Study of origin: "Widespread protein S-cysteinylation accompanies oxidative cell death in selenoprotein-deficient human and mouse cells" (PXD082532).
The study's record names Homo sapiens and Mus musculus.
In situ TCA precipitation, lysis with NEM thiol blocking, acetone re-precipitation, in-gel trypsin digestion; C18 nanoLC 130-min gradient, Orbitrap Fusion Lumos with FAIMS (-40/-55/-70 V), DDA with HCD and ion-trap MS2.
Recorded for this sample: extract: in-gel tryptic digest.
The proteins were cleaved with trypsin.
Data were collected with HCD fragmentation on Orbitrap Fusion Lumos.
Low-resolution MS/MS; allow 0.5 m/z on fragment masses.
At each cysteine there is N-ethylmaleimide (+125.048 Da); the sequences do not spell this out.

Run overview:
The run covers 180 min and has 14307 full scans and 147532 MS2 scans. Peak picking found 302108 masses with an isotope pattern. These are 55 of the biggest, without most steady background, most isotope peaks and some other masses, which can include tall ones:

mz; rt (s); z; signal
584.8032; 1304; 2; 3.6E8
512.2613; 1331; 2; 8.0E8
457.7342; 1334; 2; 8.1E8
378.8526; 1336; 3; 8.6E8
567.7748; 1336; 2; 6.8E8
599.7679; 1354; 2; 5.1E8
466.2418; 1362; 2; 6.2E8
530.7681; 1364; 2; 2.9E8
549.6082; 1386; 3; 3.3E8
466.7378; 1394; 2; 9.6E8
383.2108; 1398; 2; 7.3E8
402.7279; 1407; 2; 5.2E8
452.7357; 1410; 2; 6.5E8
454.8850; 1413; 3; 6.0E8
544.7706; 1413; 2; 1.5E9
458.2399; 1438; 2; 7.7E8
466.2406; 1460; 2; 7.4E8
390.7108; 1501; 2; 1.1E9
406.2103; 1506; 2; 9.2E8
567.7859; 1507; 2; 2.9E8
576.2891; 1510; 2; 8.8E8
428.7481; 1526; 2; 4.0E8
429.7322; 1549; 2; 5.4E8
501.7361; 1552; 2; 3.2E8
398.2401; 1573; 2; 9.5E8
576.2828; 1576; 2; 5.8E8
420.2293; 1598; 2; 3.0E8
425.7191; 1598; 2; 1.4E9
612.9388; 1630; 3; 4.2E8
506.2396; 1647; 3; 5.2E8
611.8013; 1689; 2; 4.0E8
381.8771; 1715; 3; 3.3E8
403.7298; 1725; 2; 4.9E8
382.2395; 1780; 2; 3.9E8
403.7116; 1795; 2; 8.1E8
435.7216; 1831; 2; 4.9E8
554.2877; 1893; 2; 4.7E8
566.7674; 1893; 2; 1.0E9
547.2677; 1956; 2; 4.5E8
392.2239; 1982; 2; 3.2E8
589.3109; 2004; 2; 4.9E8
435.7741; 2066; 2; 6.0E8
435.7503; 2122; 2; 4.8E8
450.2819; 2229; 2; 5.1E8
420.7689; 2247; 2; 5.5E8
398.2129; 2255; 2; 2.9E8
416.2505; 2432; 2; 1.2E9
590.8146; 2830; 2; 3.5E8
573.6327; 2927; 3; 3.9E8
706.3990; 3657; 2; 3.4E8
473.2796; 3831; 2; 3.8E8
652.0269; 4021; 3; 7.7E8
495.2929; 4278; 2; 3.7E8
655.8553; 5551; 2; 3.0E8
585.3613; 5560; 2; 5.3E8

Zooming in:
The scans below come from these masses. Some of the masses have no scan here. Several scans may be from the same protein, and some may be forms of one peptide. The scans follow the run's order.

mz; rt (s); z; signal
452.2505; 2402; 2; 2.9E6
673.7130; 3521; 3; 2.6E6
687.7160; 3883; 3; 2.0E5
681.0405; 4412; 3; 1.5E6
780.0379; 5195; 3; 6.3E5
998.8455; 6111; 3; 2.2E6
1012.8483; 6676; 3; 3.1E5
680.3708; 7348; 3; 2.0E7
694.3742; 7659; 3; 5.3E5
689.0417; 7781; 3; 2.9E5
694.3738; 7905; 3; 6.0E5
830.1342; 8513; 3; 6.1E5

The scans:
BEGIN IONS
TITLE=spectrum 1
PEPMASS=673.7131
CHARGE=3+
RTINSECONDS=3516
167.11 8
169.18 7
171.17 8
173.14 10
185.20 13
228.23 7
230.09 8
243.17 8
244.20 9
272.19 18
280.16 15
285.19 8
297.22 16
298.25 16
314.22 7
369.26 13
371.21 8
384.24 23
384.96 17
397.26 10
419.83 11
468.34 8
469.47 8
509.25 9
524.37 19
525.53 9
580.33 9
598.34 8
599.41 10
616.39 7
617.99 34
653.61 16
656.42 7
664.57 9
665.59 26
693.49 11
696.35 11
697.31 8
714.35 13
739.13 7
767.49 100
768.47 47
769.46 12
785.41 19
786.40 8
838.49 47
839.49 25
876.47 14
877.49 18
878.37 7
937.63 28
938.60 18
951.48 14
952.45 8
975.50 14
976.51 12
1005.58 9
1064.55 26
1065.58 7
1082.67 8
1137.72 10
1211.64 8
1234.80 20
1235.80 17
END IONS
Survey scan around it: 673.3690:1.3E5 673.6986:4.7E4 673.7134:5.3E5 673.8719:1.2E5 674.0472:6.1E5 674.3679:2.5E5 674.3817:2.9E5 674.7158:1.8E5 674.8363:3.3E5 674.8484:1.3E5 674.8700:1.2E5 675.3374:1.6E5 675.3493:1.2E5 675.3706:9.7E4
Proposed peptide: QGQETAVAPSLVAPALNKPK
Reliability: 0.99
Alternatives: n/a
From: Microtubule-associated protein RP/EB family member 1 (MAPRE1, Q15691, Homo sapiens)
Assigned peaks:
y2 244.20
y5 599.41
y7 767.49
y8 838.49
y8++ 419.83
y9 937.63
y11 1137.72
y12 1234.80
y12++ 617.99
y13++ 653.61
b3 314.22
b7 714.35
b8 785.41
b11 1082.67
y4-H2O 468.34
b2-NH3 169.18
b3-NH3 297.22
b6-NH3 598.34
b7-H2O 696.35
b10-H2O 951.48
b11-H2O 1064.55
y7 isotope 768.47
b8 isotope 786.40
y8 isotope 839.49
y9 isotope 938.60
y12 isotope 1235.80

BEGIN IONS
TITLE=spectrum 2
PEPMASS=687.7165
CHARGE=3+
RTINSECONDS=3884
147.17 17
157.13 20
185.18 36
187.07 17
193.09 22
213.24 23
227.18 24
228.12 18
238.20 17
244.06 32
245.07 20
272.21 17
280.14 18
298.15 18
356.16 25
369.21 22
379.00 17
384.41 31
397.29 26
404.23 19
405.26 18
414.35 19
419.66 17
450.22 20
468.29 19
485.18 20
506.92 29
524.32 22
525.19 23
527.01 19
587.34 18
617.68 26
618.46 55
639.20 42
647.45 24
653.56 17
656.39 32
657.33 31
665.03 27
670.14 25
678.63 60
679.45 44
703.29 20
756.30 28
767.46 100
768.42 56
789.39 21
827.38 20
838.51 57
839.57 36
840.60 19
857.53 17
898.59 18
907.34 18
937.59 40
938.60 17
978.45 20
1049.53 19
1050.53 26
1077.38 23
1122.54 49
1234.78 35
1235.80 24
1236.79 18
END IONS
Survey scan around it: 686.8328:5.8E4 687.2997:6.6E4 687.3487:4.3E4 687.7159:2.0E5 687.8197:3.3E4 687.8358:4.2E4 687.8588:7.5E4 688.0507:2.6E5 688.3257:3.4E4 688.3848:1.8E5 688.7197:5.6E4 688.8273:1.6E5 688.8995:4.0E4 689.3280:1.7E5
Relative to scan 1, this peptide measures about 42.01 Da heavier. The peaks in common include that scan's y2, y7, y8, y9, y12 and y13++. Shifted by that mass: scan 1's b3 to 356.16, b7 to 756.30, b8 to 827.38.
Proposed peptide: [+42.0106]-QGQETAVAPSLVAPALNKPK
Reliability: 0.90
Alternatives: n/a
From: Microtubule-associated protein RP/EB family member 1 (MAPRE1, Q15691, Homo sapiens)
Assigned peaks:
y1 147.17
y2 244.06
y7 767.46
y7++ 384.41
y8 838.51
y9 937.59
y10 1050.53
y12 1234.78
y13++ 653.56
y16++ 789.39
b3 356.16
b4 485.18
b7 756.30
b8 827.38
y4-H2O 468.29
y7 isotope 768.42
y8 isotope 839.57
y9 isotope 938.60
y12 isotope 1235.80

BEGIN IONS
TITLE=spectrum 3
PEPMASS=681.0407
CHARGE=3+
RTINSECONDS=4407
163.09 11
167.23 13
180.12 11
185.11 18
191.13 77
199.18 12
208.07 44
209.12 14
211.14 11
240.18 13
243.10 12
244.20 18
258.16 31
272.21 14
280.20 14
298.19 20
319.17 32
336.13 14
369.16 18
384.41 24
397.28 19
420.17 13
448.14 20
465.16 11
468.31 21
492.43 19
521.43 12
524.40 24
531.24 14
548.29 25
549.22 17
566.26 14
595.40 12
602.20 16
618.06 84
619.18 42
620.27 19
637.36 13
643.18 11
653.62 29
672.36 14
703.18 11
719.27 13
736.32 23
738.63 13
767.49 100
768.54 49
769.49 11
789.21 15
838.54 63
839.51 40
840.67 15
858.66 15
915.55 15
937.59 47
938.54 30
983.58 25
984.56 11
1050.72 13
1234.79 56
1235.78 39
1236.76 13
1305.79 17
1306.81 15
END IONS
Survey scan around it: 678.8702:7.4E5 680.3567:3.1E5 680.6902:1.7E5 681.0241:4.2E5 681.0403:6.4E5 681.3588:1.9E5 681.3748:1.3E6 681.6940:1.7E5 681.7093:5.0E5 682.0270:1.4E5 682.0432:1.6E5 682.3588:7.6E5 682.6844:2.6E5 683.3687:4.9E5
Relative to scan 1, the neutral mass is about 21.98 Da heavier. The peaks in common include scan 1's y2, y7, y8, y9, y12, y12++ and y13++. Shifted by that mass: that scan's b7 to 736.32.
Proposed peptide: QGQETAVAPSLVAPALNKPK with a sodium ion in place of a proton (+21.982 Da) (unlocalised)
Reliability: 0.90
Alternatives: n/a
From: Microtubule-associated protein RP/EB family member 1 (MAPRE1, Q15691, Homo sapiens)
Assigned peaks:
y2 244.20
y7 767.49
y7++ 384.41
y8 838.54
y9 937.59
y10 1050.72
y12 1234.79
y12++ 618.06
y13 1305.79
y13++ 653.62
y14++ 703.18
y15++ 738.63
y16++ 789.21
b4 465.16
b5 566.26
b6 637.36
b6++ 319.17
b7 736.32
b12++ 602.20
y4-H2O 468.31
b4-NH3 448.14
b5-H2O 548.29
b7-NH3 719.27
y7 isotope 768.54
y8 isotope 839.51
y9 isotope 938.54
y12 isotope 1235.78
y13 isotope 1306.81

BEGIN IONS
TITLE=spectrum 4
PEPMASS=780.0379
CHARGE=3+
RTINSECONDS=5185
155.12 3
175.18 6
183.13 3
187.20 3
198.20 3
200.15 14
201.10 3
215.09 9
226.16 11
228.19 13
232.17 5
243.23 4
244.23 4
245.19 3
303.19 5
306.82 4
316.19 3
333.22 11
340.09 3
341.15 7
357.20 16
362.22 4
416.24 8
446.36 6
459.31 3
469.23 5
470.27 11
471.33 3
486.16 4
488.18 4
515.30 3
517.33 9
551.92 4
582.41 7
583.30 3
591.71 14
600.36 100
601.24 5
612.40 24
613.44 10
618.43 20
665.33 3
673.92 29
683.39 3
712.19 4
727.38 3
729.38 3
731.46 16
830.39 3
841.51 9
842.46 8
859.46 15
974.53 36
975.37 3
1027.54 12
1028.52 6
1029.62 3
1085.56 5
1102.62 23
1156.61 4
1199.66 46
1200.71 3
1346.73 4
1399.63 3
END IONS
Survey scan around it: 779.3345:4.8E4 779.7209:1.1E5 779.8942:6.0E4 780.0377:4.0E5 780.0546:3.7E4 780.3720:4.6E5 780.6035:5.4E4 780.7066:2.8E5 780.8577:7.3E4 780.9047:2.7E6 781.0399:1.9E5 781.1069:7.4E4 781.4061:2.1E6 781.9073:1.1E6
Proposed peptide: NIELICQENEGENDPVLQR
Reliability: 0.99
Alternatives: n/a
From: Microtubule-associated protein RP/EB family member 1 (MAPRE1, Q15691, Homo sapiens)
Assigned peaks:
y1 175.18
y2 303.19
y3 416.24
y4 515.30
y5 612.40
y5++ 306.82
y6 727.38
y7 841.51
y9 1027.54
y10 1156.61
y12 1399.63
b2 228.19
b3 357.20
b4 470.27
b9++ 591.71
b3-NH3 340.09
a2 200.15
b4 isotope 471.33
y5 isotope 613.44
y9 isotope 1028.52

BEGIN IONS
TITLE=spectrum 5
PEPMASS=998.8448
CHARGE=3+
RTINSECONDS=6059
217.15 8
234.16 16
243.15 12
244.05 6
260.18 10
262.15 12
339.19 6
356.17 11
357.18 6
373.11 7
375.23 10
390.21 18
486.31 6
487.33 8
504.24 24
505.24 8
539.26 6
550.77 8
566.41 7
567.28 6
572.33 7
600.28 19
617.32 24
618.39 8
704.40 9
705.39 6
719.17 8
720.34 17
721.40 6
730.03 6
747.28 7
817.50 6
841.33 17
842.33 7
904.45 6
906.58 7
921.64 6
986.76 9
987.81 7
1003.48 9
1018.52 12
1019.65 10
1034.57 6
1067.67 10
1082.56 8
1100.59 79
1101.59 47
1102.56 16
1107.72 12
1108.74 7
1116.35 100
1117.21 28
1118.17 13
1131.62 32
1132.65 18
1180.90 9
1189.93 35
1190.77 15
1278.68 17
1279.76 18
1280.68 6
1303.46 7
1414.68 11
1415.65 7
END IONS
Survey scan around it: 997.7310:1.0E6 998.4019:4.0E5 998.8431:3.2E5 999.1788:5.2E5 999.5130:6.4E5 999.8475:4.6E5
Proposed peptide: NFQNIFPPSATLHLSNIPPSVSEEDLK
Reliability: 0.99
Alternatives: n/a
From: Polypyrimidine tract-binding protein 1 (PTBP1, P26599, Homo sapiens)
Assigned peaks:
y2 260.18
y3 375.23
y6 720.34
y8 906.58
y9 1003.48
y10 1100.59
y10++ 550.77
y13 1414.68
y20++ 1067.67
y21++ 1116.35
y22++ 1189.93
y24++ 1303.46
b2 262.15
b3 390.21
b5 617.32
y2-NH3 243.15
y10-H2O 1082.56
b3-NH3 373.11
b5-NH3 600.28
b6-NH3 747.28
a2 234.16
y4-NH3 or b4-NH3 487.33
y4 or b4 504.24
b5 isotope 618.39
y6 isotope 721.40
y10 isotope 1101.59
y13 isotope 1415.65

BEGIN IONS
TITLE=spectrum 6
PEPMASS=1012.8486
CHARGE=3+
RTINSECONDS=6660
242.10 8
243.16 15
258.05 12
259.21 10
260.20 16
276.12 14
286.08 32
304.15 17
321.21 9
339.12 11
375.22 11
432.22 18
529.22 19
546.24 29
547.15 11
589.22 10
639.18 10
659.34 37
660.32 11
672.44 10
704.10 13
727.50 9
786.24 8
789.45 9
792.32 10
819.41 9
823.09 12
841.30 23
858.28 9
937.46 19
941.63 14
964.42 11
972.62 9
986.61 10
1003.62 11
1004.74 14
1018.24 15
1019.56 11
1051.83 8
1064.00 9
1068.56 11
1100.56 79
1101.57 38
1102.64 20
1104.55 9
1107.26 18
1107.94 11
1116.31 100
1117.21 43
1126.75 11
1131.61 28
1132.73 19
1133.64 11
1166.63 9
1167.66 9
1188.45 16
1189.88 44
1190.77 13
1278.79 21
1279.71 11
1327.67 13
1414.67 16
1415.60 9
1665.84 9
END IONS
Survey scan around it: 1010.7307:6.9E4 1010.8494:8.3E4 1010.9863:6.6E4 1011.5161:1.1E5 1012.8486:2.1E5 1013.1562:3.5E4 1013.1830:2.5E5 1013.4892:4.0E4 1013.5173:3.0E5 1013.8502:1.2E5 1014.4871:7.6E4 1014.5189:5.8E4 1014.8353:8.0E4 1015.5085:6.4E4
Proposed peptide: [+42.0106]-NFQNIFPPSATLHLSNIPPSVSEEDLK
Reliability: 0.35
Alternatives: n/a
From: Polypyrimidine tract-binding protein 1 (PTBP1, P26599, Homo sapiens), if the peptide is right
Assigned peaks:
y2 260.20
y3 375.22
y7 819.41
y9 1003.62
y10 1100.56
y12 1327.67
y13 1414.67
y21++ 1116.31
y22++ 1189.88
b2 304.15
b3 432.22
b4 546.24
b5 659.34
y2-H2O 242.10
y2-NH3 243.16
y21-H2O++ 1107.26
b2-H2O 286.08
b4-NH3 529.22
b6-NH3 789.45
a2 276.12
b4 isotope 547.15
b5 isotope 660.32
y10 isotope 1101.57
y13 isotope 1415.60

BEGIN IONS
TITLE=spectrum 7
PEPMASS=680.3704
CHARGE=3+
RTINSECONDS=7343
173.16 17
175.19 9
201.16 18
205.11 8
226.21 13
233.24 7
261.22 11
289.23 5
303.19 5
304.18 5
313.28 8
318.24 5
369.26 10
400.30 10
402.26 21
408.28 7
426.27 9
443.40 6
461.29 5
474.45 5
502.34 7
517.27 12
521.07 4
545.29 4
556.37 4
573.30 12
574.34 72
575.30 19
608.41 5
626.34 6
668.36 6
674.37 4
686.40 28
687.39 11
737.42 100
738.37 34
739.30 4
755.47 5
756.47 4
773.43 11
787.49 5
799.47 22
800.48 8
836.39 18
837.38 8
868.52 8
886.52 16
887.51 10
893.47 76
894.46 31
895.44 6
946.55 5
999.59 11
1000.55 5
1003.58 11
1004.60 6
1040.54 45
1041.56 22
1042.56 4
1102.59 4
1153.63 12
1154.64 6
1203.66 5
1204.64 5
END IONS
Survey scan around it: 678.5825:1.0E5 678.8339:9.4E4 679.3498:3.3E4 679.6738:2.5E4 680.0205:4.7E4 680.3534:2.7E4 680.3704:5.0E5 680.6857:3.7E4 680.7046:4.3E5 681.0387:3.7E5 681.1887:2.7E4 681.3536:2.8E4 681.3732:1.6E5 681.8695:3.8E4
Proposed peptide: VTPQSLFILFGVYGDVQR
Reliability: 0.99
Alternatives: n/a
From: Polypyrimidine tract-binding protein 1 (PTBP1, P26599, Homo sapiens)
Assigned peaks:
y1 175.19
y2 303.19
y3 402.26
y4 517.27
y5 574.34
y6 737.42
y6++ 369.26
y7 836.39
y8 893.47
y9 1040.54
y9++ 521.07
y10 1153.63
b2 201.16
b4 426.27
b6 626.34
b7 773.43
b8 886.52
b9 999.59
b11 1203.66
y5-H2O 556.37
b4-H2O 408.28
b6-H2O 608.41
b8-H2O 868.52
a2 173.16
y5 isotope 575.30
y6 isotope 738.37
y7 isotope 837.38
b8 isotope 887.51
y8 isotope 894.46
b9 isotope 1000.55
y9 isotope 1041.56
y10 isotope 1154.64

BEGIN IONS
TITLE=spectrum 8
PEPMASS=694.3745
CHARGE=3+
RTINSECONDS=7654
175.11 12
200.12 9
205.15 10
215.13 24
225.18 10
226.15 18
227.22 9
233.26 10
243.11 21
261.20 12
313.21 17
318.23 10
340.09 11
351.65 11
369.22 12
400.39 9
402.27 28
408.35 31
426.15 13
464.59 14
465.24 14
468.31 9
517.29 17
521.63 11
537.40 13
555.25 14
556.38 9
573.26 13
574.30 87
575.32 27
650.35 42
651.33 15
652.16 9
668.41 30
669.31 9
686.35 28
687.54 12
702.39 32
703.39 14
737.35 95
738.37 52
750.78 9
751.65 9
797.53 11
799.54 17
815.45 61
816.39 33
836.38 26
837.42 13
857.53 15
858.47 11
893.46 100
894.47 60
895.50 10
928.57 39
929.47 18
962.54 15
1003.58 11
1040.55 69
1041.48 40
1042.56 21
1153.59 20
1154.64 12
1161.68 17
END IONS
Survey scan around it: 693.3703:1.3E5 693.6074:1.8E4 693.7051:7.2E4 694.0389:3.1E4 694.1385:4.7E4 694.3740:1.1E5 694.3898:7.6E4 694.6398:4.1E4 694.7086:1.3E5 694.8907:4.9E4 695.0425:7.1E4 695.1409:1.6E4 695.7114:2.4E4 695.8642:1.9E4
Compared with scan 7, this peptide measures about 42.01 Da heavier. Recurring here: scan 7's y4, y5, y6, y6++, y7, y8, y9 and y10. Moved by the same mass: that scan's b2 to 243.11, b4 to 468.31, b6 to 668.41, b7 to 815.45, b8 to 928.57.
Proposed peptide: [+42.0106]-VTPQSLFILFGVYGDVQR
Reliability: 0.85
Alternatives: n/a
From: Polypyrimidine tract-binding protein 1 (PTBP1, P26599, Homo sapiens)
Assigned peaks:
y1 175.11
y3 402.27
y4 517.29
y5 574.30
y6 737.35
y6++ 369.22
y7 836.38
y8 893.46
y9 1040.55
y10 1153.59
b2 243.11
b4 468.31
b5 555.25
b6 668.41
b7 815.45
b7++ 408.35
b8 928.57
b9++ 521.63
b2-H2O 225.18
b6-H2O 650.35
b7-H2O 797.53
a2 215.13
y5 isotope 575.32
b6 isotope 669.31
y6 isotope 738.37
b7 isotope 816.39
y7 isotope 837.42
y8 isotope 894.47
b8 isotope 929.47
y9 isotope 1041.48
y10 isotope 1154.64

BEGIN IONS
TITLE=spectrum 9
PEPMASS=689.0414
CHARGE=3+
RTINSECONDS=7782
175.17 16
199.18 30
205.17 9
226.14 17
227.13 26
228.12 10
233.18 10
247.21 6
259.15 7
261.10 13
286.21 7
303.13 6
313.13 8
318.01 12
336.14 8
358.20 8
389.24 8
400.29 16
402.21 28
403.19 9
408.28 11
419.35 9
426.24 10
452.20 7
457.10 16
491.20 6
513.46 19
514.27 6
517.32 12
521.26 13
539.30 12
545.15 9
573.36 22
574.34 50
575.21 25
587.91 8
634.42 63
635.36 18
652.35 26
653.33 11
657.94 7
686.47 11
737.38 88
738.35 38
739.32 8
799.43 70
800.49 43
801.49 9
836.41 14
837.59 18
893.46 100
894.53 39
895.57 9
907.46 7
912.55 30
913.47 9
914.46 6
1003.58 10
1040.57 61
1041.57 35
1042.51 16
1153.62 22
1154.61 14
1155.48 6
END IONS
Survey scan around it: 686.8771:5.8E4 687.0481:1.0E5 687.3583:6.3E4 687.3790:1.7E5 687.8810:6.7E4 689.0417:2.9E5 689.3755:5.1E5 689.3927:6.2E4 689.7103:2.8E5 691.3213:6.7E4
Against scan 7, this peptide measures about 26.01 Da heavier. Shared peaks include scan 7's y3, y4, y5, y6, y7, y8, y9 and y10. Shifted by that mass: scan 7's b2 to 227.13, b4 to 452.20, b6 to 652.35, b7 to 799.43, b8 to 912.55.
Proposed peptide: [+26.0157]-VTPQSLFILFGVYGDVQR
Reliability: 0.80
Alternatives: n/a
From: Polypyrimidine tract-binding protein 1 (PTBP1, P26599, Homo sapiens), if the peptide is right
Assigned peaks:
y1 175.17
y2 303.13
y3 402.21
y4 517.32
y4++ 259.15
y5 574.34
y6 737.38
y7 836.41
y8 893.46
y9 1040.57
y10 1153.62
b2 227.13
b4 452.20
b5 539.30
b6 652.35
b7 799.43
b8 912.55
b9++ 513.46
y2-NH3 286.21
a2 199.18
y3 isotope 403.19
y5 isotope 575.21
b6 isotope 653.33
y6 isotope 738.35
b7 isotope 800.49
y8 isotope 894.53
b8 isotope 913.47
y9 isotope 1041.57
y10 isotope 1154.61

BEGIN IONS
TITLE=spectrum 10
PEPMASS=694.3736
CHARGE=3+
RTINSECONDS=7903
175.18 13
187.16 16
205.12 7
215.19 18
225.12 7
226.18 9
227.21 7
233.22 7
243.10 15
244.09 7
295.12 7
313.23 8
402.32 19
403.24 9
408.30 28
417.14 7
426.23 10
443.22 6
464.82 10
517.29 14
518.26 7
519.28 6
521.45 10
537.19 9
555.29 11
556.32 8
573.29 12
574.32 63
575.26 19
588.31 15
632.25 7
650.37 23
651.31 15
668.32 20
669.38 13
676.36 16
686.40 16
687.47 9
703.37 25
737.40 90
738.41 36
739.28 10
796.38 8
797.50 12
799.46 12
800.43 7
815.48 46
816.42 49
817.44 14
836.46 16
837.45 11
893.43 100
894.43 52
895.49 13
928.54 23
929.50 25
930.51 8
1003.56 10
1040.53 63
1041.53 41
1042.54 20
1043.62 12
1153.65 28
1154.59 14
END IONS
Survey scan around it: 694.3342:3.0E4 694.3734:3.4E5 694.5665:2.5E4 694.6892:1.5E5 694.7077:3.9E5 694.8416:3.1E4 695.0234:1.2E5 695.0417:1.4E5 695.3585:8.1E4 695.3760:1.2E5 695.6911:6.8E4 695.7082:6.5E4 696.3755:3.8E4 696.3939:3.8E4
Same precursor as scan 8, but 4 min later. The peaks in common include that scan's y3, y4, y5, y6, y7, y8, y9 and y10.
Proposed peptide: [+42.0106]-VTPQSLFILFGVYGDVQR
Reliability: 0.75
Alternatives: n/a
From: Polypyrimidine tract-binding protein 1 (PTBP1, P26599, Homo sapiens), if the peptide is right
Assigned peaks:
y1 175.18
y3 402.32
y4 517.29
y5 574.32
y6 737.40
y7 836.46
y8 893.43
y9 1040.53
y10 1153.65
b2 243.10
b5 555.29
b6 668.32
b7 815.48
b8 928.54
b9++ 521.45
b2-H2O 225.12
b6-H2O 650.37
b7-H2O 797.50
a2 215.19
y5 isotope 575.26
y6 isotope 738.41
y8 isotope 894.43
y9 isotope 1041.53
y10 isotope 1154.59

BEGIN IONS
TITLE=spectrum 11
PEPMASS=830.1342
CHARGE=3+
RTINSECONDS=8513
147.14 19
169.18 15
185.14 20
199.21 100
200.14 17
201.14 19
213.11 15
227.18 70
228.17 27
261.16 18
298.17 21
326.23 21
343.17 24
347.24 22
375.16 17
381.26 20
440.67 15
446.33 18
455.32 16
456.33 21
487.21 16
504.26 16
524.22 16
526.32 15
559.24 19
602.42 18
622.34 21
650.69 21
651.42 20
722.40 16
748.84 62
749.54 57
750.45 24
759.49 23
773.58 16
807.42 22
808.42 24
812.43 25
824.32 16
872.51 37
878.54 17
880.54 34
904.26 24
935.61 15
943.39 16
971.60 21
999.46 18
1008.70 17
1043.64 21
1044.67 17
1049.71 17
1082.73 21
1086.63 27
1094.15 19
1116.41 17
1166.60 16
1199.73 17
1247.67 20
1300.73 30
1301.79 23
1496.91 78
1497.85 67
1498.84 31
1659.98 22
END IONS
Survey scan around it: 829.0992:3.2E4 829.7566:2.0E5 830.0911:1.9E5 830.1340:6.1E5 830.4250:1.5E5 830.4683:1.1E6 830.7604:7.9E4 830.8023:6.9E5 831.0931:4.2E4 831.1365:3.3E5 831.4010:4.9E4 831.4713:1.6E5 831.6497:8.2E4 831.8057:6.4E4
Proposed peptide: IIVENLFYPVTLDVLHQIFSK
Reliability: 0.99
Alternatives: n/a
From: Polypyrimidine tract-binding protein 1 (PTBP1, P26599, Homo sapiens)
Assigned peaks:
y1 147.14
y3 381.26
y5 622.34
y7 872.51
y8 971.60
y9 1086.63
y10 1199.73
y11 1300.73
y13 1496.91
y13++ 748.84
y14 1659.98
y15++ 904.26
b2 227.18
b3 326.23
b4 455.32
y17-H2O++ 1008.70
b7-NH3 812.43
a2 199.21
y6 or b13++ 759.49
precursor-H2O+++ 824.32
y11 isotope 1301.79
y13 isotope 1497.85

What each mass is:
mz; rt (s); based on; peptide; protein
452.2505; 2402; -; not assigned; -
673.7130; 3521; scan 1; QGQETAVAPSLVAPALNKPK; MAPRE1
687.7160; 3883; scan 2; [+42.0106]-QGQETAVAPSLVAPALNKPK; MAPRE1
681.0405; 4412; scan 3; QGQETAVAPSLVAPALNKPK, carrying a sodium ion in place of a proton (+21.982 Da) at an undetermined site; MAPRE1
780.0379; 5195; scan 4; NIELICQENEGENDPVLQR; MAPRE1
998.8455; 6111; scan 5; NFQNIFPPSATLHLSNIPPSVSEEDLK; PTBP1
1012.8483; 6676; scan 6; [+42.0106]-NFQNIFPPSATLHLSNIPPSVSEEDLK (only a guess); PTBP1, if the peptide is right
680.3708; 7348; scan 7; VTPQSLFILFGVYGDVQR; PTBP1
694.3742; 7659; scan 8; [+42.0106]-VTPQSLFILFGVYGDVQR; PTBP1
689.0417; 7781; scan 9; [+26.0157]-VTPQSLFILFGVYGDVQR (uncertain); PTBP1, if the peptide is right
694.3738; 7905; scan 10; [+42.0106]-VTPQSLFILFGVYGDVQR (uncertain); PTBP1, if the peptide is right
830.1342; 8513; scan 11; IIVENLFYPVTLDVLHQIFSK; PTBP1

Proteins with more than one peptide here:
- Scans 1, 2, 3 and 4: 2 peptides of Microtubule-associated protein RP/EB family member 1 (MAPRE1, Q15691, Homo sapiens). These scans cover residues 131-150 and 223-241 of its 268 residues.
- Scans 5, 7, 8 and 11: 3 peptides of Polypyrimidine tract-binding protein 1 (PTBP1, P26599, Homo sapiens). These scans cover residues 186-206, 375-392 and 471-497 of its 557 residues. Scans 6, 9 and 10 may belong here too.